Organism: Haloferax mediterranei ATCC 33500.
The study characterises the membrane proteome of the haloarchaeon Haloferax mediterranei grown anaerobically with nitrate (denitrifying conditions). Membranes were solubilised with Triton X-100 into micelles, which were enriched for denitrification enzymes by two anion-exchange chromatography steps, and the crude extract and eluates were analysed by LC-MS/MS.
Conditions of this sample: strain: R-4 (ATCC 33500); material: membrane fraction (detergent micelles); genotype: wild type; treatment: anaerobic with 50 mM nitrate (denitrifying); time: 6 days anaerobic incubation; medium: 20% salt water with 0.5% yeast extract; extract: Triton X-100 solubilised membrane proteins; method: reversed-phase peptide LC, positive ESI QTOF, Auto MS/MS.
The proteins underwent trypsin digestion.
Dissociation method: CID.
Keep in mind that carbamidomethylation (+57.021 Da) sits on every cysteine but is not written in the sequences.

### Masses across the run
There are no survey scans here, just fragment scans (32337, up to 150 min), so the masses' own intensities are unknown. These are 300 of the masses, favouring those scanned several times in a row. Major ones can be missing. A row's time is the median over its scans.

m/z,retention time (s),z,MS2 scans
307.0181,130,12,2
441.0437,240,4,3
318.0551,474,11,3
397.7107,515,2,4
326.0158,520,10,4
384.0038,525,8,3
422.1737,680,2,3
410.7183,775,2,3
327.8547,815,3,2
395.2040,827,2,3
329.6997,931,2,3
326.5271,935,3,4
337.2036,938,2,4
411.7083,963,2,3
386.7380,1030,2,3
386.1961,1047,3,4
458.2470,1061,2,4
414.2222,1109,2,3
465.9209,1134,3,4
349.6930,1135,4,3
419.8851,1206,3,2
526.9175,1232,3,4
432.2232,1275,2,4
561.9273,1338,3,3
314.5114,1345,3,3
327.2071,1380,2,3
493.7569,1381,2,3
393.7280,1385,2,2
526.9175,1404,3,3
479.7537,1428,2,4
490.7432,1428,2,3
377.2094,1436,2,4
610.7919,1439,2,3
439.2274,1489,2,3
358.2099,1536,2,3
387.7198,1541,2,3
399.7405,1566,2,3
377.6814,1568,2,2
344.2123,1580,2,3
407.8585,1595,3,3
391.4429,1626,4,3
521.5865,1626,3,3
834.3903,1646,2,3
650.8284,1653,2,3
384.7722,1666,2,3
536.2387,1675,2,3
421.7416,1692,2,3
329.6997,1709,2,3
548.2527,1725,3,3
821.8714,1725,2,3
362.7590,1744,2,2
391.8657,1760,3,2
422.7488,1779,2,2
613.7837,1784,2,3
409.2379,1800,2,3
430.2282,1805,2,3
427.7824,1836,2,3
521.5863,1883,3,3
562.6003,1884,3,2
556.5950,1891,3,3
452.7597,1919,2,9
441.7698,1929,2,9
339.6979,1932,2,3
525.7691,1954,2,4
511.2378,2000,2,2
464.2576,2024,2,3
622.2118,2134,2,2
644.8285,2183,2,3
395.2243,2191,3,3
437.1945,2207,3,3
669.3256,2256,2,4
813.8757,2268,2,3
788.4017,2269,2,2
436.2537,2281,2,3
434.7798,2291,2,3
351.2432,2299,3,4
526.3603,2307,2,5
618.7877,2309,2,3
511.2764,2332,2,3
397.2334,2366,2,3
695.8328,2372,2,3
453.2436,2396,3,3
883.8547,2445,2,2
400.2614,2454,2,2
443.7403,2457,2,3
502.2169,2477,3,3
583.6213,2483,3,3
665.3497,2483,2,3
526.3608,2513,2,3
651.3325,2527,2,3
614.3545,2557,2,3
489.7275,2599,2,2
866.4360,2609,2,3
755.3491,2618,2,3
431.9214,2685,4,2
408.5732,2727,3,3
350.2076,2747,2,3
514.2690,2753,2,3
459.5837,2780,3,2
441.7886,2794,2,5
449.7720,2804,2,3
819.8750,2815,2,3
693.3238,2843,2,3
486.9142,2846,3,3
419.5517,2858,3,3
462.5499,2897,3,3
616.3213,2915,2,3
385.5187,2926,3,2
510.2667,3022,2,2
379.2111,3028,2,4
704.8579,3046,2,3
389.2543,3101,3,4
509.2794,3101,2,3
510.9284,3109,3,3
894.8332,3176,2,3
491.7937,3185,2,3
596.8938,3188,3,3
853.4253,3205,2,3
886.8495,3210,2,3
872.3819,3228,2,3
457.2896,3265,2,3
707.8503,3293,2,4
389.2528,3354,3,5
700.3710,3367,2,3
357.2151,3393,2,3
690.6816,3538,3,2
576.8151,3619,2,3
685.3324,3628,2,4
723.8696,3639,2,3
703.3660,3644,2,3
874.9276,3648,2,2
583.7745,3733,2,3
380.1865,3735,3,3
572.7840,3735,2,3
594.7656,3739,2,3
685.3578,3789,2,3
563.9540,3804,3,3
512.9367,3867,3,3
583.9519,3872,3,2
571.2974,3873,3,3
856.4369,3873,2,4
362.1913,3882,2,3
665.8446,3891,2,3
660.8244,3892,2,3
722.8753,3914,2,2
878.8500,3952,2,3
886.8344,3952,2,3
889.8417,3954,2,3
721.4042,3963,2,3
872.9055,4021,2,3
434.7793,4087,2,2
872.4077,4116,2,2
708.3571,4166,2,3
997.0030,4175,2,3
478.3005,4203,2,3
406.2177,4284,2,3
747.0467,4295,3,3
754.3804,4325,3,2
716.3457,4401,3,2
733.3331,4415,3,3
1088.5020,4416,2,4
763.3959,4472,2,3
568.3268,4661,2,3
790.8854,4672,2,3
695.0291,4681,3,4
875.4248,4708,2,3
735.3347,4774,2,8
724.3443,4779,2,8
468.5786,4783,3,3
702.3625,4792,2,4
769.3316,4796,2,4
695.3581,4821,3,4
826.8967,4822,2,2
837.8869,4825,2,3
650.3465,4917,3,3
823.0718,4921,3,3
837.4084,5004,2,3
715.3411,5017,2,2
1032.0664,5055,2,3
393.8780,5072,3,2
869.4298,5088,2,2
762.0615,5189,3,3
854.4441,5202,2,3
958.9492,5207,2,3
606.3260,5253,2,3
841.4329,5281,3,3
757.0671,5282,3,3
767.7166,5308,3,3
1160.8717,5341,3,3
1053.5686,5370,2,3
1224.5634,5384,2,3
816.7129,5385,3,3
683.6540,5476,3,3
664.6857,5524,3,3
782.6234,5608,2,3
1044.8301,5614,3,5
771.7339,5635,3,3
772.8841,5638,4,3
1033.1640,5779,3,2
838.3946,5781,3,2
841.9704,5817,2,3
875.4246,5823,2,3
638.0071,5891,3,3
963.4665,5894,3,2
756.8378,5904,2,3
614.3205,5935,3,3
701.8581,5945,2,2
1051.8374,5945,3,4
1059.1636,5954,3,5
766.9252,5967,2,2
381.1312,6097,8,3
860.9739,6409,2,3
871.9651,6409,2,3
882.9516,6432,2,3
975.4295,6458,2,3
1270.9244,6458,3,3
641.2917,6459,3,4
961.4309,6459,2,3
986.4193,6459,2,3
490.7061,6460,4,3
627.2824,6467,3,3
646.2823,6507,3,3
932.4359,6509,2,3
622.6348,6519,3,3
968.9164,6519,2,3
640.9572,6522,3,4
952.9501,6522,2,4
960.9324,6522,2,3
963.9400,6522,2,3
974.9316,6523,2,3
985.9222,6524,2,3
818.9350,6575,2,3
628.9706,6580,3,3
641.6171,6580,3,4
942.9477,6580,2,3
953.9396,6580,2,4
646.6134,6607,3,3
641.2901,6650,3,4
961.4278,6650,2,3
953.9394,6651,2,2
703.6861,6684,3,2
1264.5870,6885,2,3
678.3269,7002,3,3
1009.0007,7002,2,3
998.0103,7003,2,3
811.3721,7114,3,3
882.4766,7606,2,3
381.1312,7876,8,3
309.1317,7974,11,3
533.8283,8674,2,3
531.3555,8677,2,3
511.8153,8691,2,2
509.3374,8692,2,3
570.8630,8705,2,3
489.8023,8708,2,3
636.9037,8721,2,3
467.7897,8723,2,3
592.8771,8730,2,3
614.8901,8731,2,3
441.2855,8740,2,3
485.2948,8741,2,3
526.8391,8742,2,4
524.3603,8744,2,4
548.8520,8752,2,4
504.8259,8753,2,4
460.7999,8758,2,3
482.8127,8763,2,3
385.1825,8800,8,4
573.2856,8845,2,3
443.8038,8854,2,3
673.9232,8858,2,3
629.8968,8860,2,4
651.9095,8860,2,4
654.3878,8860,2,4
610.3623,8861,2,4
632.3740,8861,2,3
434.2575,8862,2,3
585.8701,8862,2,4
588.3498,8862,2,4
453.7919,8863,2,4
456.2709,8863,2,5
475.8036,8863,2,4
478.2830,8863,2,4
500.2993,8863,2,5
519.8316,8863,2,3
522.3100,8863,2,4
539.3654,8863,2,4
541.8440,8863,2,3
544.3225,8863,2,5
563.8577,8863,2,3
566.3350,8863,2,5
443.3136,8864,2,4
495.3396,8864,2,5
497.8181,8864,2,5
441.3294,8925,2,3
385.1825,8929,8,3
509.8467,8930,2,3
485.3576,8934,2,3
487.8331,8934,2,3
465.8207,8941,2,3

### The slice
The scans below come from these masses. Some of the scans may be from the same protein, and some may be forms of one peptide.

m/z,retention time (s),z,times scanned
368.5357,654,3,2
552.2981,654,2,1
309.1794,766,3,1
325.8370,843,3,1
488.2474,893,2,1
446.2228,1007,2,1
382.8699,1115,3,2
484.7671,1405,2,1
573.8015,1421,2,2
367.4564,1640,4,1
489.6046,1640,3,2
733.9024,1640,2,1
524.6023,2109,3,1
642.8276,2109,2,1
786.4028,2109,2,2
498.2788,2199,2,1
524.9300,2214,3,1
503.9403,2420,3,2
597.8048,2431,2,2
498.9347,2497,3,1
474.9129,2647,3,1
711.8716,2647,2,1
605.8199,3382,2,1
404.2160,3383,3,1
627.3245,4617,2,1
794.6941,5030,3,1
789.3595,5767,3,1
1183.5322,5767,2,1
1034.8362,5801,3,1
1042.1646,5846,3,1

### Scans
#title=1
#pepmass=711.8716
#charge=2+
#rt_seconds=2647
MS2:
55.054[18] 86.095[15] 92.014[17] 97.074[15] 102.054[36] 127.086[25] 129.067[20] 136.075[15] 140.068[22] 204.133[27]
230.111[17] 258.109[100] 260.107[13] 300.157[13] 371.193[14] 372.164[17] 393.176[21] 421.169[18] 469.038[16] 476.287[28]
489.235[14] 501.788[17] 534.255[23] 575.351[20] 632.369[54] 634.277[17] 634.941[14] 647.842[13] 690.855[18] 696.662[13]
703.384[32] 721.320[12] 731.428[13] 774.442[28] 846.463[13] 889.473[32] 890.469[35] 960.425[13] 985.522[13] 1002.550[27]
Interpretation: AGEYLDAAGVTK(carb)GK
Confidence: 85%
Protein: Large ribosomal subunit protein uL3 (rplC, I3R7Q9)
What each peak is: y2 +GK 204.13 | y4 +TK(carb) 476.29 | y5 +V 575.35 | y6 +G 632.37 | y8 +AA 774.44 | y9 +D 889.47 | y10 +L 1002.55 | y10++ 501.79 | y12++ +EY 647.84 | b2 +AG 129.07 | b3 +E 258.11 | b4 +Y 421.17 | b5 +L 534.26 | y10-NH3 985.52 | a3 230.11 | a4 393.18 | int LDA 300.16 | int LDAA 371.19 | imm L/I 86.10 | imm E 102.05 | imm Y 136.08 | y9 isotope 890.47

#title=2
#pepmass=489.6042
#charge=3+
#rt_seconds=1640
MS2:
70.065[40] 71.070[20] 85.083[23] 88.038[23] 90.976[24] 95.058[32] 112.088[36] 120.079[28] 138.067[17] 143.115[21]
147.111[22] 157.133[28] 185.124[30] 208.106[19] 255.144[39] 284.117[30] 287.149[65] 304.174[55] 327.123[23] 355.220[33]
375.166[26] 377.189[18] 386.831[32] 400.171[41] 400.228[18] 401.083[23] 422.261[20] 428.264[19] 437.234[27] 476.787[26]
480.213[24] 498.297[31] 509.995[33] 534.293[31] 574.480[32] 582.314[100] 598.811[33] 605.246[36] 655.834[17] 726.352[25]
Interpretation: FRPAIRPNDQPR
Confidence: 90%
Protein: Large ribosomal subunit protein uL3 (rplC, I3R7Q9)
What each peak is: y3 +QPR 400.23 | y6 +PND 726.35 | y10++ 582.31 | b2 +FR 304.17 | b8++ 476.79 | b9++ +D 534.29 | y2-NH3 255.14 | b2-NH3 287.15 | imm P 70.07 | imm D 88.04 | imm R-NH3 112.09 | imm F 120.08

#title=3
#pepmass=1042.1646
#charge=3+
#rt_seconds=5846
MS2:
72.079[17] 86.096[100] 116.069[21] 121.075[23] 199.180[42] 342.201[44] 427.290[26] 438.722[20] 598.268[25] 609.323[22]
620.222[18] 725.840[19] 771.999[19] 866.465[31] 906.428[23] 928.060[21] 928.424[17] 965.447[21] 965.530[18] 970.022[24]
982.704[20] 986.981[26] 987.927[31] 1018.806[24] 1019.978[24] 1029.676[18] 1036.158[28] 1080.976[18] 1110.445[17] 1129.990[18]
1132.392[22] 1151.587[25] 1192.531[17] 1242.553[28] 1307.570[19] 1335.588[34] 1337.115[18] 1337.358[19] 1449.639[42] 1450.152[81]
Interpretation: LIDLGEGDDASVEGGFVNYGEVDGSYALIK plus a sodium ion in place of a proton (+21.982 Da), site not determined
Confidence: 40%
Protein: Large ribosomal subunit protein uL3 (rplC, I3R7Q9), if the peptide is right
What each peak is: y8 866.47 | y9 +V 965.53 | y11 +GE 1151.59 | y19++ 1019.98 | y24++ 1242.55 | y26++ +GE 1335.59 | y28++ +DL 1449.64 | b3 +LID 342.20 | b9 928.42 | y4-NH3 427.29 | a2 199.18 | parent-H2O+++ 1036.16 | imm V 72.08 | imm L/I 86.10 | y28++ isotope 1450.15

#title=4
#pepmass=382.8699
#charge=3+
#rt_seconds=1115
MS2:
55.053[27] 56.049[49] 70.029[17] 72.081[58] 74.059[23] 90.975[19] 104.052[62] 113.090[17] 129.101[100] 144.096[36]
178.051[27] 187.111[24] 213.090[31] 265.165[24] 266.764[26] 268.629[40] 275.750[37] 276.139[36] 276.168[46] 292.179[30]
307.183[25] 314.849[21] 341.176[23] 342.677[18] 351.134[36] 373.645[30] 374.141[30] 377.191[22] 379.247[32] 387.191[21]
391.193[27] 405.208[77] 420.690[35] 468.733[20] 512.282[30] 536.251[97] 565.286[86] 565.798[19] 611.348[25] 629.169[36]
Interpretation: KK(carb)PDVMETR
Confidence: 60%
Close rivals: K(carb)KPDVMETR - 30%
The site of the modification is ambiguous.
Protein: Large ribosomal subunit protein uL3 (rplC, I3R7Q9)
What each peak is for the leading candidate: y2 +TR 276.17 | y3 +E 405.21 | y4 +M 536.25 | y4++ 268.63 | b4 512.28 | b5 +V 611.35 | y3-H2O 387.19 | b3-H2O 379.25 | parent-NH3+++ 377.19 | imm V 72.08 | imm T 74.06 | imm M 104.05

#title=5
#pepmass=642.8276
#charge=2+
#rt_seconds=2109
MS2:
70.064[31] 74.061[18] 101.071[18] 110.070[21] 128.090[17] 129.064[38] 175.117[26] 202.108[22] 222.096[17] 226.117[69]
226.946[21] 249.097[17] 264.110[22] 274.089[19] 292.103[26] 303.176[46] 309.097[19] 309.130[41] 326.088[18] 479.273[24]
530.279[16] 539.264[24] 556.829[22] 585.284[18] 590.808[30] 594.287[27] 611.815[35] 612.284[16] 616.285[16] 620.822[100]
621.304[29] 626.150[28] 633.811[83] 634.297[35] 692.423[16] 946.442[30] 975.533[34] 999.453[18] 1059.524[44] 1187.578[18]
Interpretation: PQLGQTGYHQR
Confidence: 99%
Protein: Large ribosomal subunit protein uL3 (rplC, I3R7Q9)
What each peak is: y1 +R 175.12 | y2 +Q 303.18 | y8 946.44 | y9 +L 1059.52 | y10 +Q 1187.58 | y10++ 594.29 | b2 +PQ 226.12 | y10-H2O++ 585.28 | parent-H2O++ 633.81 | parent-NH3++ 634.30 | imm P 70.06 | imm Q 101.07 | imm H 110.07

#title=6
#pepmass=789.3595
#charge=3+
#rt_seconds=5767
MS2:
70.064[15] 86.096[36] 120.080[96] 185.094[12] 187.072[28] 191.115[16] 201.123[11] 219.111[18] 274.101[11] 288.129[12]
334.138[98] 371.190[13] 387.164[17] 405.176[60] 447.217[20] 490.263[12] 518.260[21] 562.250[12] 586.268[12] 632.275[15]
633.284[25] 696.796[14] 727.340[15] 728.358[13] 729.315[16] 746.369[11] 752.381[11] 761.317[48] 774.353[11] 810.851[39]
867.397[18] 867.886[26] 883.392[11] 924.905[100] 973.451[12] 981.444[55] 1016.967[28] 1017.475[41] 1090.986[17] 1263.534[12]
Interpretation: ADFALDLVEEGGEHEMSDVFR
Confidence: 99%
Protein: Large ribosomal subunit protein uL3 (rplC, I3R7Q9)
What each peak is: y7 883.39 | y11 1263.53 | y11++ 632.28 | y12++ +E 696.80 | y13++ +E 761.32 | y14++ +V 810.85 | y15++ +L 867.40 | y16++ +D 924.91 | y17++ +L 981.44 | y18++ +A 1016.97 | y19+++ +F 727.34 | b2 +AD 187.07 | b3 +F 334.14 | b4 +A 405.18 | b5 +L 518.26 | b6 +D 633.28 | b7 +L 746.37 | b4-H2O 387.16 | b7-H2O 728.36 | a5 490.26 | int FA 219.11 | imm L/I 86.10 | imm F 120.08 | y18++ isotope 1017.48

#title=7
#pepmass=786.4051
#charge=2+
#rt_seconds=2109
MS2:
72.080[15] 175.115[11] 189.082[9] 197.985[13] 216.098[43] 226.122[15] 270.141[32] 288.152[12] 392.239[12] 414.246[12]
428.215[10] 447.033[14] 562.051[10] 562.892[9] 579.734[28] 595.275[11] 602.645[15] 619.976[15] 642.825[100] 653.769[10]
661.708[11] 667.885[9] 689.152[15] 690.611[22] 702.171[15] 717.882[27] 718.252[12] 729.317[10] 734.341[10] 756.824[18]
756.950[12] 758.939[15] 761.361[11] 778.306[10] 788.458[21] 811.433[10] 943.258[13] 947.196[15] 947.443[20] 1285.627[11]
Interpretation: STVPQLGQTGYHQR
Confidence: 60%
Protein: Large ribosomal subunit protein uL3 (rplC, I3R7Q9), if the peptide is right
What each peak is: y6 761.36 | y11++ 642.83 | b3 +STV 288.15 | b8 811.43 | b3-H2O 270.14 | imm V 72.08

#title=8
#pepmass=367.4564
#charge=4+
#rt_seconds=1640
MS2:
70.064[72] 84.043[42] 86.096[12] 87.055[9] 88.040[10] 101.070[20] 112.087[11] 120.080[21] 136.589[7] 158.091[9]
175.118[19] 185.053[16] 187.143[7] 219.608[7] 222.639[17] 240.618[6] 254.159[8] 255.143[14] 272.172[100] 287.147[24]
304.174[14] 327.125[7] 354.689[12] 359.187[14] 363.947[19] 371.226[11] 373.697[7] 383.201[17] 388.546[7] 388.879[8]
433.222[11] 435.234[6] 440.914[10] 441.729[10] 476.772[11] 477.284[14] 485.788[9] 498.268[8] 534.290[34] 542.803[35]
Interpretation: FRPAIRPNDQPR
Confidence: 99%
Protein: Large ribosomal subunit protein uL3 (rplC, I3R7Q9)
What each peak is: y1 +R 175.12 | y2 +P 272.17 | y2++ 136.59 | y7++ 441.73 | y8++ +I 498.27 | y10+++ +PA 388.55 | b2 +FR 304.17 | b6++ 371.23 | b8++ +PN 476.77 | b9++ +D 534.29 | y1-NH3 158.09 | y2-H2O 254.16 | y2-NH3 255.14 | y3-NH3 383.20 | y7-NH3++ 433.22 | b2-NH3 287.15 | imm P 70.06 | imm Q-NH3 84.04 | imm L/I 86.10 | imm N 87.06 | imm D 88.04 | imm Q 101.07 | imm R-NH3 112.09 | imm F 120.08 | y10+++ isotope 388.88

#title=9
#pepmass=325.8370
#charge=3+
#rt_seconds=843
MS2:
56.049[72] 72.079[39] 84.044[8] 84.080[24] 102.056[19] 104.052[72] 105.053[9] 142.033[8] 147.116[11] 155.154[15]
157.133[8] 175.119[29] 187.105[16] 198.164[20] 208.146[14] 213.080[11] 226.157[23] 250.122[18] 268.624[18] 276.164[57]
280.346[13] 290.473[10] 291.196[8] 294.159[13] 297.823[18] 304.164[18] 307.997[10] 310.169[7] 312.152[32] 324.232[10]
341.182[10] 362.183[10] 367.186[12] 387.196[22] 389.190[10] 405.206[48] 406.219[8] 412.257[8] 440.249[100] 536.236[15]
Interpretation: KPDVMETR
Confidence: 99%
Protein: Large ribosomal subunit protein uL3 (rplC, I3R7Q9)
What each peak is: y1 +R 175.12 | y2 +T 276.16 | y3 +E 405.21 | y4++ +M 268.62 | b2 +KP 226.16 | b3 +D 341.18 | b4 +V 440.25 | y3-H2O 387.20 | b2-H2O 208.15 | a4 412.26 | int PDV 312.15 | imm V 72.08 | imm E-H2O 84.04 | imm K-NH3 84.08 | imm E 102.06 | imm M 104.05

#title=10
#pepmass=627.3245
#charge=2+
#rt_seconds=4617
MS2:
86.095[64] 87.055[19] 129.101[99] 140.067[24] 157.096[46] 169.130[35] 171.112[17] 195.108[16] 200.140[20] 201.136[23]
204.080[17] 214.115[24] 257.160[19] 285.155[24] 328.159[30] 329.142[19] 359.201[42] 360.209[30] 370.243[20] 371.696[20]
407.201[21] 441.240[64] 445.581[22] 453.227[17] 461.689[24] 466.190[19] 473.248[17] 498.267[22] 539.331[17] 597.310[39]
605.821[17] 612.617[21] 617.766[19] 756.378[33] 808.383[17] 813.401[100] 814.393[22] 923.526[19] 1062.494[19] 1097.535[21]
Interpretation: (carb)-IGNLGPWNPSR
Confidence: 90%
Protein: Large ribosomal subunit protein uL3 (rplC, I3R7Q9)
What each peak is: y3 +PSR 359.20 | y4 +N 473.25 | y6 +PW 756.38 | y7 +G 813.40 | y7++ 407.20 | y10 +GNL 1097.54 | b1 +(carb)-I 157.10 | b2 +G 214.12 | b3 +N 328.16 | b4 +L 441.24 | b5 +G 498.27 | b10-NH3 1062.49 | a1 129.10 | int LG 171.11 | int GNL 285.16 | imm L/I 86.10 | imm N 87.06

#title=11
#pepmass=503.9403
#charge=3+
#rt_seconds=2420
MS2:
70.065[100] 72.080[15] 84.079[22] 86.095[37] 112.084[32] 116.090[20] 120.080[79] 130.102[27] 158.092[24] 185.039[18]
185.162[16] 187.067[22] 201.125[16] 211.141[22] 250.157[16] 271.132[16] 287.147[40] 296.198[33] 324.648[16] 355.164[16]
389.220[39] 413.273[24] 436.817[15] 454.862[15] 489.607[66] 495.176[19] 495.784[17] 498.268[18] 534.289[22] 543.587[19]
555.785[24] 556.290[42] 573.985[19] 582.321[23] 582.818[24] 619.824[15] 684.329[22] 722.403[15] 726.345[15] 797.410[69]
Interpretation: unassigned

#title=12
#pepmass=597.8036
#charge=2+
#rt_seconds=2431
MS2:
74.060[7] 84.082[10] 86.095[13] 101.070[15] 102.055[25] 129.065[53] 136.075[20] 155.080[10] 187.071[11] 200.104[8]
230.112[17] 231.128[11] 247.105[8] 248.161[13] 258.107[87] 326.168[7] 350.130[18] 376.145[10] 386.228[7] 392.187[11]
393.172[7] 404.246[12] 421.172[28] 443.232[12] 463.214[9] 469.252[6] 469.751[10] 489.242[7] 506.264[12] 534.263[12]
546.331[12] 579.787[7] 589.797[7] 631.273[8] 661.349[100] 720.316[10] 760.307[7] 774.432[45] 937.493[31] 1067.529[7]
Compared with scan 1, this peptide measures about 228.14 Da lighter. Recurring here: scan 1's b2, b3 and b4. Shifted by that mass: that scan's y9 to 661.35 (y7 here), y10 to 774.43 (y8 here).
Interpretation: AGEYLDAAGVTK
Confidence: 99%
Protein: Large ribosomal subunit protein uL3 (rplC, I3R7Q9)
What each peak is: y2 +TK 248.16 | y4 +GV 404.25 | y6 +AA 546.33 | y7 +D 661.35 | y8 +L 774.43 | y9 +Y 937.49 | y9++ 469.25 | b2 +AG 129.07 | b3 +E 258.11 | b4 +Y 421.17 | b7 +LDA 720.32 | b6-H2O 631.27 | a2 101.07 | a3 230.11 | a4 393.17 | int GE 187.07 | int AAG 200.10 | int GEYL 463.21 | imm T 74.06 | imm K-NH3 84.08 | imm L/I 86.10 | imm E 102.06 | imm Y 136.08

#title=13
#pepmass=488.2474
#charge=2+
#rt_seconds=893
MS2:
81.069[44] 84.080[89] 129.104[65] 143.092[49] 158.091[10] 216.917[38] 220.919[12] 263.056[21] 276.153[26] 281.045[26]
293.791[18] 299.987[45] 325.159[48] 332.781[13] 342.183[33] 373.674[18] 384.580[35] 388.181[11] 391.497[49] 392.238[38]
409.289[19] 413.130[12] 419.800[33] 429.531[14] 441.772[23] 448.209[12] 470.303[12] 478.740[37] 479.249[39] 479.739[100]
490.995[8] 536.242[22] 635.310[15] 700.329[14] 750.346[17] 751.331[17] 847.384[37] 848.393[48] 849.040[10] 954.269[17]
Interpretation: KPDVMETR
Confidence: 90%
Protein: Large ribosomal subunit protein uL3 (rplC, I3R7Q9)
What each peak is: y4 536.24 | y5 +V 635.31 | y6 +D 750.35 | y7 +P 847.38 | b6 700.33 | y1-NH3 158.09 | y3-NH3 388.18 | parent-NH3++ 479.74 | imm K-NH3 84.08

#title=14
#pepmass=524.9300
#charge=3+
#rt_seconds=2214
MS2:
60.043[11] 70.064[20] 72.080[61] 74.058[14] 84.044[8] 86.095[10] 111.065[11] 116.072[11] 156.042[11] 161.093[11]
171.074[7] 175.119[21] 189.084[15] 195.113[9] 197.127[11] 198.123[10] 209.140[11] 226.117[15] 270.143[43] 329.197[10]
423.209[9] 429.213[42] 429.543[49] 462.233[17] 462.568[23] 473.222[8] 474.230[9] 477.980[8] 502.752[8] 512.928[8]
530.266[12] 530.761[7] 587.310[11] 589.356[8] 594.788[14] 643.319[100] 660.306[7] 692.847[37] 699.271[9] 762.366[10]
Interpretation: STVPQ(deam)LGQTGYHQR
Confidence: 75%
Close rivals: STVPQLGQ(deam)TGYHQR - 10%
The site of the modification is ambiguous.
Protein: Large ribosomal subunit protein uL3 (rplC, I3R7Q9)
What each peak is for the leading candidate: y1 +R 175.12 | y5 660.31 | y9++ 530.27 | y10++ +Q(deam) 594.79 | y11++ +P 643.32 | y11+++ 429.21 | y12++ +V 692.85 | y12+++ 462.23 | b2 +ST 189.08 | y3-NH3 423.21 | b2-H2O 171.07 | b3-H2O 270.14 | a1 60.04 | a2 161.09 | int VP 197.13 | imm P 70.06 | imm V 72.08 | imm Q-NH3 84.04 | imm L/I 86.10 | y11+++ isotope 429.54 | y12+++ isotope 462.57

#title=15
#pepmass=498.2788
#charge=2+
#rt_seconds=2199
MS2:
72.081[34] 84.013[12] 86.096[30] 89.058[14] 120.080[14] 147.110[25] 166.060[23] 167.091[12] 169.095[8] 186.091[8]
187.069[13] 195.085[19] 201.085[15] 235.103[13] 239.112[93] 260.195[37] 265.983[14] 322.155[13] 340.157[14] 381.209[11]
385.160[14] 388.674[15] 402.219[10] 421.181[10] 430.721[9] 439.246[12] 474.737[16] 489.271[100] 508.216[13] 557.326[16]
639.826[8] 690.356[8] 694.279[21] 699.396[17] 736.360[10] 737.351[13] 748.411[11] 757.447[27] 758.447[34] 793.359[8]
Interpretation: THTVPAELK
Confidence: 95%
Protein: Large ribosomal subunit protein uL3 (rplC, I3R7Q9)
What each peak is: y1 +K 147.11 | y2 +L 260.20 | y5 +PAE 557.33 | y7 +TV 757.45 | b2 +TH 239.11 | b3 +T 340.16 | b7 736.36 | y8-NH3++ 439.25 | b3-H2O 322.16 | parent-H2O++ 489.27 | int PA 169.10 | int AE 201.09 | imm V 72.08 | imm L/I 86.10

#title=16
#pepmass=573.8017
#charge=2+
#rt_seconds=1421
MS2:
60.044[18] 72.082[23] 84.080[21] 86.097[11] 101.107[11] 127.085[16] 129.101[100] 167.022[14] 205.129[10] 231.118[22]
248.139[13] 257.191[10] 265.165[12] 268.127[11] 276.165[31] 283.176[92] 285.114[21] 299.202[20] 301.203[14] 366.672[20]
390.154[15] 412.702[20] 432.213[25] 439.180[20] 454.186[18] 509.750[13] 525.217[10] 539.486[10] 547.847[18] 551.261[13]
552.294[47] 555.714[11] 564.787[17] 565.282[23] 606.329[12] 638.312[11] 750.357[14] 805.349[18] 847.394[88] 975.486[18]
Interpretation: KK(carb)PDVMETR
Confidence: 70%
Close rivals: K(carb)KPDVMETR - 20%
The site of the modification is ambiguous.
Protein: Large ribosomal subunit protein uL3 (rplC, I3R7Q9)
What each peak is for the leading candidate: y2 +TR 276.17 | y6 750.36 | y7 +P 847.39 | y8++ +K(carb) 509.75 | y6-H2O++ 366.67 | b2-NH3 283.18 | a1 101.11 | parent-H2O++ 564.79 | parent-NH3++ 565.28 | imm V 72.08 | imm K-NH3 84.08

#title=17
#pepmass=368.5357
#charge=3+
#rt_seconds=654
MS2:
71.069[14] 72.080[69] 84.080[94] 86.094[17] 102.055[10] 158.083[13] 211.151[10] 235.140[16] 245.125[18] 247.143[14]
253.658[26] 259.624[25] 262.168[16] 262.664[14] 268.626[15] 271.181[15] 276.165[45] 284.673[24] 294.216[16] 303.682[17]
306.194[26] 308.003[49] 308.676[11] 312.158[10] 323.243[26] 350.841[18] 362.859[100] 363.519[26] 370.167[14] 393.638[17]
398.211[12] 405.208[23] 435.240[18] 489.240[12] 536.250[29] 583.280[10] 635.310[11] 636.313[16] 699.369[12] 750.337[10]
Relative to scan 9, the neutral mass is about 128.10 Da heavier. Shared peaks include that scan's y2, y3 and y4++.
Interpretation: KKPDVMETR
Confidence: 99%
Protein: Large ribosomal subunit protein uL3 (rplC, I3R7Q9)
What each peak is: y2 +TR 276.17 | y3 +E 405.21 | y4 +M 536.25 | y4++ 268.63 | y5 +V 635.31 | y6 +D 750.34 | b4++ 235.14 | b5++ +V 284.67 | b6 +M 699.37 | y4-H2O++ 259.62 | parent-NH3+++ 362.86 | imm V 72.08 | imm K-NH3 84.08 | imm E 102.06

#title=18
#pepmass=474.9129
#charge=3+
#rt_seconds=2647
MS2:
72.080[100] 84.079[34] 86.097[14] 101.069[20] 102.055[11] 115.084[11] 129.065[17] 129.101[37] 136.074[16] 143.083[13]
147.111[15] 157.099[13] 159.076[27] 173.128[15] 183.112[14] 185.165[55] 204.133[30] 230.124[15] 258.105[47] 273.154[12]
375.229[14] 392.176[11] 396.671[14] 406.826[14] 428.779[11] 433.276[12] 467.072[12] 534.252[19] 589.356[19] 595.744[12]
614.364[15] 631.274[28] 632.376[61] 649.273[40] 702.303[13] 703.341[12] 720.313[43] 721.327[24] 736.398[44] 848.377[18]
The same neutral mass as scan 1, at another charge and at about the same time. Shared peaks include scan 1's b2, b3, b5, y2 and y6.
Interpretation: AGEYLDAAGVTK(carb)GK
Confidence: 90%
Protein: Large ribosomal subunit protein uL3 (rplC, I3R7Q9)
What each peak is: y1 +K 147.11 | y2 +G 204.13 | y3 +K(carb) 375.23 | y6 +GVT 632.38 | b2 +AG 129.07 | b3 +E 258.11 | b5 +YL 534.25 | b6 +D 649.27 | b7 +A 720.31 | b9 +AG 848.38 | y1-H2O 129.10 | y6-H2O 614.36 | b6-H2O 631.27 | b7-H2O 702.30 | a2 101.07 | int TK(carb) 273.15 | int YLD 392.18 | imm V 72.08 | imm K-NH3 84.08 | imm L/I 86.10 | imm E 102.06 | imm Y 136.07

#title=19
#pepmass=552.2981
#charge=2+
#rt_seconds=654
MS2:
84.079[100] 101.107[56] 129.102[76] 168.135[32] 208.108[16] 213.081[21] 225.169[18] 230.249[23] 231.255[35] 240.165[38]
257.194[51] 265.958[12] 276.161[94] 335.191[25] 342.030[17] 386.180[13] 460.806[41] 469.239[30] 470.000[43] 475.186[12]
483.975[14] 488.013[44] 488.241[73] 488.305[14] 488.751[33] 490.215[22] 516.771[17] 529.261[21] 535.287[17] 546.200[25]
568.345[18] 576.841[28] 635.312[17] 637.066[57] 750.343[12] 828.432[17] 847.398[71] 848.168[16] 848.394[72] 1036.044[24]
The same neutral mass as scan 17, at another charge and at about the same time. Recurring here: that scan's y2, y5 and y6.
Interpretation: KKPDVMETR
Confidence: 99%
Protein: Large ribosomal subunit protein uL3 (rplC, I3R7Q9)
What each peak is: y2 +TR 276.16 | y5 +VME 635.31 | y6 +D 750.34 | y7 +P 847.40 | y8++ +K 488.24 | b2 +KK 257.19 | b5 +PDV 568.35 | b7 +ME 828.43 | b2-NH3 240.17 | a1 101.11 | int DVME 475.19 | y7 isotope 848.39

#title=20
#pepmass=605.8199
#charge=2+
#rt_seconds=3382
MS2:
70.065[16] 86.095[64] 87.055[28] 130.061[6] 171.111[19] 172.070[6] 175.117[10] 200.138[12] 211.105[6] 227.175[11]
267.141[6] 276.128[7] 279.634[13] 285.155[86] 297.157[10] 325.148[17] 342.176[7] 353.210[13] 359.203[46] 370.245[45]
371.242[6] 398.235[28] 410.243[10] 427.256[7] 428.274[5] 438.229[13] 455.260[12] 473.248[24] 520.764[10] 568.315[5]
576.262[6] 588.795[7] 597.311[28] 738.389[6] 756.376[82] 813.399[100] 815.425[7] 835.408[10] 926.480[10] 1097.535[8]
Compared with scan 10, the neutral mass is about 43.01 Da lighter. Recurring here: that scan's y3, y4, y6, y7 and y10. Moved by the same mass: scan 10's b2 to 171.11, b3 to 285.16, b4 to 398.24, b5 to 455.26.
Interpretation: IGNLGPWNPSR
Confidence: 99%
Protein: Large ribosomal subunit protein uL3 (rplC, I3R7Q9)
What each peak is: y1 +R 175.12 | y3 +PS 359.20 | y4 +N 473.25 | y6 +PW 756.38 | y7 +G 813.40 | y8 +L 926.48 | y9++ +N 520.76 | y10 +G 1097.54 | b2 +IG 171.11 | b3 +N 285.16 | b4 +L 398.24 | b5 +G 455.26 | b7 +PW 738.39 | y3-NH3 342.18 | b3-H2O 267.14 | b5-NH3 438.23 | b8-NH3 835.41 | a4 370.25 | parent-NH3++ 597.31 | int GN 172.07 | imm P 70.07 | imm L/I 86.10 | imm N 87.06

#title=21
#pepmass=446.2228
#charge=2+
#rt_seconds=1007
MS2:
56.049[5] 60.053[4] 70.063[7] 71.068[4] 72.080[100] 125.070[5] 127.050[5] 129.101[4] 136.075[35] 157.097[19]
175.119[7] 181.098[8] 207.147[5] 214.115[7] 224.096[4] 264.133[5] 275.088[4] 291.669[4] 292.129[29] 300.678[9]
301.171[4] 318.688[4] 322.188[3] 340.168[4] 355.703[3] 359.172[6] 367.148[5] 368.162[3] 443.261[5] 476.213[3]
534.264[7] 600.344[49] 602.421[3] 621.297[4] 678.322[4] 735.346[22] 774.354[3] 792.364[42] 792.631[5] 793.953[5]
Interpretation: VGGGSMVER
Confidence: 99%
Protein: Large ribosomal subunit protein uL3 (rplC, I3R7Q9)
What each peak is: y1 +R 175.12 | y4 +MVE 534.26 | y5 +S 621.30 | y6 +G 678.32 | y7 +G 735.35 | y8 +G 792.36 | b2 +VG 157.10 | b3 +G 214.12 | y7-H2O++ 359.17 | y8-H2O 774.35 | b5-H2O 340.17 | a2 129.10 | imm V 72.08

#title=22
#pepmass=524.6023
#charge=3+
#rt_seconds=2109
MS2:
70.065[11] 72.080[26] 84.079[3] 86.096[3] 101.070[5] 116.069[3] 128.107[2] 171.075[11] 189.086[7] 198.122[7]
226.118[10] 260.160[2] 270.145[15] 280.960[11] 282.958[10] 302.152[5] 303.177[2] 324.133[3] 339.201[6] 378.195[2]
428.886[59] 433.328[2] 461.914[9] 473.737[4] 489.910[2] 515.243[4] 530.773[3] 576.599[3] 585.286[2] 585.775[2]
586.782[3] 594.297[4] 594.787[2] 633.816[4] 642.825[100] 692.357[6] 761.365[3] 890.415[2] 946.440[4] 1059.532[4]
Against scan 5, this peptide measures about 287.14 Da heavier. The peaks in common include that scan's y2, y8, y9 and y10++.
Interpretation: STVPQLGQTGYHQR
Confidence: 99%
Protein: Large ribosomal subunit protein uL3 (rplC, I3R7Q9)
What each peak is: y2 +QR 303.18 | y4++ +YH 302.15 | y6 +TG 761.37 | y8 +GQ 946.44 | y9 +L 1059.53 | y10++ +Q 594.30 | y11++ +P 642.83 | y11+++ 428.89 | y12++ +V 692.36 | b2 +ST 189.09 | y10-H2O++ 585.29 | y11-H2O++ 633.82 | b2-H2O 171.08 | b3-H2O 270.15 | a3 260.16 | int PQ-CO 198.12 | int PQ 226.12 | int PQL 339.20 | imm P 70.07 | imm V 72.08 | imm L/I 86.10 | imm Q 101.07

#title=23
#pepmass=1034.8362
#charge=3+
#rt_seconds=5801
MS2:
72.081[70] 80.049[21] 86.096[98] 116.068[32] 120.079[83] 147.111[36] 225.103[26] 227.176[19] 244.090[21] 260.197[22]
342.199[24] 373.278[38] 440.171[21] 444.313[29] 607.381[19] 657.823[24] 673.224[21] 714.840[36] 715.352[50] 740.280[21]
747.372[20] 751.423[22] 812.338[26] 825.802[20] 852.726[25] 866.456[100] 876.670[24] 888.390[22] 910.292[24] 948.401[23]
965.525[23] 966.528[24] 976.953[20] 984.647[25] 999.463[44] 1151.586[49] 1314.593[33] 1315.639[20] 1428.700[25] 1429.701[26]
Interpretation: LIDLGEGDDASVEGGFVNYGEVDGSYALIK
Confidence: 99%
Protein: Large ribosomal subunit protein uL3 (rplC, I3R7Q9)
What each peak is: y1 +K 147.11 | y2 +I 260.20 | y3 +L 373.28 | y4 +A 444.31 | y5 +Y 607.38 | y7 +GS 751.42 | y8 +D 866.46 | y9 +V 965.53 | y11 +GE 1151.59 | y12++ +Y 657.82 | y13 +N 1428.70 | y13++ 714.84 | b2 +LI 227.18 | b3 +D 342.20 | b10 999.46 | b13 +SVE 1314.59 | int GEG 244.09 | imm V 72.08 | imm L/I 86.10 | imm F 120.08 | y9 isotope 966.53 | y13 isotope 1429.70

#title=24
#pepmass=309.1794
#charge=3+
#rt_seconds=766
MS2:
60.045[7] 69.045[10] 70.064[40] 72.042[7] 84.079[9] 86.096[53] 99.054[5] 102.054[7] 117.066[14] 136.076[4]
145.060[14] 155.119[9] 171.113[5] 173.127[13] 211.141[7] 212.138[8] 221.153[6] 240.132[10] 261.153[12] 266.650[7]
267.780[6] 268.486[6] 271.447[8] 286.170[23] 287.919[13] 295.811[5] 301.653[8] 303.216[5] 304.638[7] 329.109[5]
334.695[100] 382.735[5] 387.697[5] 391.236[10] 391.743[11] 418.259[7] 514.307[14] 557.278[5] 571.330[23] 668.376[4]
Interpretation: GSLPGPNKR
Confidence: 99%
Protein: Large ribosomal subunit protein uL3 (rplC, I3R7Q9)
What each peak is: y2 +KR 303.22 | y4 +PN 514.31 | y5 +G 571.33 | y5++ 286.17 | y6 +P 668.38 | y6++ 334.70 | y7++ +L 391.24 | b2 +GS 145.06 | b3-H2O 240.13 | a2 117.07 | imm S 60.05 | imm P 70.06 | imm K-NH3 84.08 | imm L/I 86.10

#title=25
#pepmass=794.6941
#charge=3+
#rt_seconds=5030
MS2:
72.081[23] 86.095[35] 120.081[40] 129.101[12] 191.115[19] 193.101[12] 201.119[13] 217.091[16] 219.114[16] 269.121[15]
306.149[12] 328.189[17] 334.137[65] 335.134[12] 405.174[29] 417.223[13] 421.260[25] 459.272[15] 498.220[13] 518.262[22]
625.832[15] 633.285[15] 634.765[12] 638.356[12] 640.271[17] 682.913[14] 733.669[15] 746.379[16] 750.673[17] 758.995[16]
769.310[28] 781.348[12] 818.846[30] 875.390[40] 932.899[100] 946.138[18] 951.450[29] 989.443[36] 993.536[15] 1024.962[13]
Relative to scan 6, the neutral mass is about 16.00 Da heavier. Shared peaks include scan 6's b3, b4, b5, b6 and b7. Shifted by that mass, divided by the ion's charge: that scan's y11++ to 640.27, y13++ to 769.31, y14++ to 818.85, y15++ to 875.39, y16++ to 932.90.
Interpretation: ADFALDLVEEGGEHEM(ox)SDVFR
Confidence: 90%
Protein: Large ribosomal subunit protein uL3 (rplC, I3R7Q9)
What each peak is: y3 +VFR 421.26 | y11++ 640.27 | y13++ +EE 769.31 | y14++ +V 818.85 | y15++ +L 875.39 | y16++ +D 932.90 | y17++ +L 989.44 | y18++ +A 1024.96 | b3 +ADF 334.14 | b4 +A 405.17 | b5 +L 518.26 | b6 +D 633.29 | b7 +L 746.38 | a3 306.15 | int FA-CO 191.12 | int FA 219.11 | imm V 72.08 | imm L/I 86.10 | imm F 120.08

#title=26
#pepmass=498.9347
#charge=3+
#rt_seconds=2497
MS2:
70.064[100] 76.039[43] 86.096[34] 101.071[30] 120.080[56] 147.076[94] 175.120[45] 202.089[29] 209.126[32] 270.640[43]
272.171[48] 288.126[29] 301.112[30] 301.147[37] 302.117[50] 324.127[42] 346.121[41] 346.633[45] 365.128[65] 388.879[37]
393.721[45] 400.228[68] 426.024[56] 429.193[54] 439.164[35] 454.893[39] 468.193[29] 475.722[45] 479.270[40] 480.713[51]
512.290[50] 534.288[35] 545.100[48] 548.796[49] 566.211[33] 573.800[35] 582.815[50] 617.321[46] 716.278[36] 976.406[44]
Interpretation: no confident match

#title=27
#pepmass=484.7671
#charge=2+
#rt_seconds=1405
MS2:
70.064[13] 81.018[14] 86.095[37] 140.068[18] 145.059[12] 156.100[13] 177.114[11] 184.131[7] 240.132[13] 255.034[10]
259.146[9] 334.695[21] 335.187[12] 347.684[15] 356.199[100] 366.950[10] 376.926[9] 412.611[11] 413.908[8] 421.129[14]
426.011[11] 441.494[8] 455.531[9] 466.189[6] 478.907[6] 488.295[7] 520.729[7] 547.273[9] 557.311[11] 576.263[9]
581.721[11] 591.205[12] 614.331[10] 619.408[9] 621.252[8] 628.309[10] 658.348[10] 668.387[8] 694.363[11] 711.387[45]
Relative to scan 24, this peptide measures about 43.00 Da heavier. The peaks in common include that scan's b2. Moved by the same mass, divided by the ion's charge: scan 24's y4 to 557.31, y5 to 614.33, y6 to 711.39, y6++ to 356.20.
Interpretation: GSLPGPNK(carb)R
Confidence: 85%
Protein: Large ribosomal subunit protein uL3 (rplC, I3R7Q9)
What each peak is: y4 557.31 | y5 +G 614.33 | y6 +P 711.39 | y6++ 356.20 | b2 +GS 145.06 | y6-NH3 694.36 | y6-NH3++ 347.68 | b3-H2O 240.13 | imm P 70.06 | imm L/I 86.10

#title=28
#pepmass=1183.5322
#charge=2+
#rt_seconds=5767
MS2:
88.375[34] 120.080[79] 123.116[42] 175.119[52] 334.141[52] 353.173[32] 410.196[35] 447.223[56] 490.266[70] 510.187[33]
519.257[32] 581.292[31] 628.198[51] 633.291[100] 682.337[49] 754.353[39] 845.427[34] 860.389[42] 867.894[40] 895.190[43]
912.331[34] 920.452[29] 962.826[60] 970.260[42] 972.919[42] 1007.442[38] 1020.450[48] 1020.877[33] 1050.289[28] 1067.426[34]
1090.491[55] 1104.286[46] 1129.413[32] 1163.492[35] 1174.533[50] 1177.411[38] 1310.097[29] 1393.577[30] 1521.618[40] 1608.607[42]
Interpretation: ADFALDLVEEGGEHEMSDVFR
Confidence: 90%
Protein: Large ribosomal subunit protein uL3 (rplC, I3R7Q9)
What each peak is: y1 +R 175.12 | y6 754.35 | y8 +HE 1020.45 | y13 1521.62 | y19++ 1090.49 | b3 +ADF 334.14 | b6 +ALD 633.29 | b8 +LV 845.43 | y4-NH3 519.26 | y17-NH3++ 972.92 | parent-H2O++ 1174.53 | int DFAL 447.22 | imm F 120.08

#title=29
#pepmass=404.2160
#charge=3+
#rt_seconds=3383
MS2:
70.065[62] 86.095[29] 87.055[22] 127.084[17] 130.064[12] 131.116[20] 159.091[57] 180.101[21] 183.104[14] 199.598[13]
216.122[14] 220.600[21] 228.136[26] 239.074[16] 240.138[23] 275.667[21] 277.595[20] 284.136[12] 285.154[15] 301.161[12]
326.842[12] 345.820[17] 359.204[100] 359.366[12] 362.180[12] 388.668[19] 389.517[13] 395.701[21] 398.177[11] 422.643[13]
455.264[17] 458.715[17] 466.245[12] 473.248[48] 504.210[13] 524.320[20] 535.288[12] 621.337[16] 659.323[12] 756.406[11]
Same neutral mass as scan 20, in a different charge state and at about the same time. Shared peaks include scan 20's b3, b5, y3 and y4.
Interpretation: IGNLGPWNPSR
Confidence: 99%
Protein: Large ribosomal subunit protein uL3 (rplC, I3R7Q9)
What each peak is: y3 +PSR 359.20 | y4 +N 473.25 | y5 +W 659.32 | b3 +IGN 285.15 | b5 +LG 455.26 | b6-NH3 535.29 | int NL 228.14 | imm P 70.07 | imm L/I 86.10 | imm N 87.06 | imm W 159.09

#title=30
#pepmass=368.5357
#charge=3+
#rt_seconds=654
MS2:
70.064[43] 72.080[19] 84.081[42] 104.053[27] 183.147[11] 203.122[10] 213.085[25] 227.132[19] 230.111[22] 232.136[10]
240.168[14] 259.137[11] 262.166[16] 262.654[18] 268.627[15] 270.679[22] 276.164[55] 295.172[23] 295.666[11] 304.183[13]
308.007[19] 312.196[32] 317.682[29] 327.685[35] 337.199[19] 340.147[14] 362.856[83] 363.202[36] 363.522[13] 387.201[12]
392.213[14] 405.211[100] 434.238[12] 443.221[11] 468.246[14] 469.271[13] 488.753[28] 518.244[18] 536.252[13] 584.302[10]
Same precursor as scan 17 and at about the same time. Shared peaks include scan 17's y2, y3, y4 and y4++.
Interpretation: KKPDVMETR
Confidence: 90%
Protein: Large ribosomal subunit protein uL3 (rplC, I3R7Q9)
What each peak is: y2 +TR 276.16 | y3 +E 405.21 | y4 +M 536.25 | y4++ 268.63 | b4 469.27 | y2-NH3 259.14 | y3-H2O 387.20 | y4-H2O 518.24 | b2-NH3 240.17 | parent-NH3+++ 362.86 | int PD 213.09 | imm P 70.06 | imm V 72.08 | imm K-NH3 84.08 | imm M 104.05

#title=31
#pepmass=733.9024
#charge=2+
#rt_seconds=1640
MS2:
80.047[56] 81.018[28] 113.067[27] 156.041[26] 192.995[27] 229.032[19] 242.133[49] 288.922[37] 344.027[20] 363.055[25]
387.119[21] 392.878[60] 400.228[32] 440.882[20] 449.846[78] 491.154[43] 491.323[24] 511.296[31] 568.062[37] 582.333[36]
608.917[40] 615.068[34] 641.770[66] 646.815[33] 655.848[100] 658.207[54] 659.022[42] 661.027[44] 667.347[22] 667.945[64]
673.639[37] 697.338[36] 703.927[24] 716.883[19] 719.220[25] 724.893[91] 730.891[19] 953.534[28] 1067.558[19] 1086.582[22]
Interpretation: FRPAIRPNDQPR
Confidence: 60%
Protein: Large ribosomal subunit protein uL3 (rplC, I3R7Q9), if the peptide is right
What each peak is: y3 +QPR 400.23 | b9 1067.56 | parent-H2O++ 724.89

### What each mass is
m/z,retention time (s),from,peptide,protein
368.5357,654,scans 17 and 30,KKPDVMETR,rplC
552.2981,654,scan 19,KKPDVMETR,rplC
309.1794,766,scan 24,GSLPGPNKR,rplC
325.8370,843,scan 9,KPDVMETR,rplC
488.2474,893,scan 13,KPDVMETR,rplC
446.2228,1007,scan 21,VGGGSMVER,rplC
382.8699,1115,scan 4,KK(carb)PDVMETR (site uncertain),rplC
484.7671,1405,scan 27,GSLPGPNK(carb)R,rplC
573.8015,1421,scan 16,KK(carb)PDVMETR (site uncertain),rplC
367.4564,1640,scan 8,FRPAIRPNDQPR,rplC
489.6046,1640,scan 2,FRPAIRPNDQPR,rplC
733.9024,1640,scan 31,FRPAIRPNDQPR (uncertain),"rplC, if the peptide is right"
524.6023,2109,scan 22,STVPQLGQTGYHQR,rplC
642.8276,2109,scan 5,PQLGQTGYHQR,rplC
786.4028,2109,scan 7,STVPQLGQTGYHQR (uncertain),"rplC, if the peptide is right"
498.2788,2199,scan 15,THTVPAELK,rplC
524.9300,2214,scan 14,STVPQ(deam)LGQTGYHQR (site uncertain),rplC
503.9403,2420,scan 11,unassigned,-
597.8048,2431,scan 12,AGEYLDAAGVTK,rplC
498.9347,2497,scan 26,unassigned,-
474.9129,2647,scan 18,AGEYLDAAGVTK(carb)GK,rplC
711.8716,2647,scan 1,AGEYLDAAGVTK(carb)GK,rplC
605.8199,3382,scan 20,IGNLGPWNPSR,rplC
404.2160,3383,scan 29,IGNLGPWNPSR,rplC
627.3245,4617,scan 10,(carb)-IGNLGPWNPSR,rplC
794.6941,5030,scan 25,ADFALDLVEEGGEHEM(ox)SDVFR,rplC
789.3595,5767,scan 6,ADFALDLVEEGGEHEMSDVFR,rplC
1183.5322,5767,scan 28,ADFALDLVEEGGEHEMSDVFR,rplC
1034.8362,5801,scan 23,LIDLGEGDDASVEGGFVNYGEVDGSYALIK,rplC
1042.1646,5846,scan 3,"LIDLGEGDDASVEGGFVNYGEVDGSYALIK plus a sodium ion in place of a proton (+21.982 Da), site not determined (only a guess)","rplC, if the peptide is right"

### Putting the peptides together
- Scans 1, 2, 4, 5, 6, 8, 9, 10, 12, 13, 14, 15, 16, 17, 18, 19, 20, 21, 22, 23, 24, 25, 27, 28, 29 and 30: 13 peptides of Large ribosomal subunit protein uL3 (rplC, I3R7Q9). These scans cover residues 145-153, 158-210, 237-247, 250-263, 270-308 and 312-323 of its 338 residues. Scans 3, 7 and 31 may belong here too.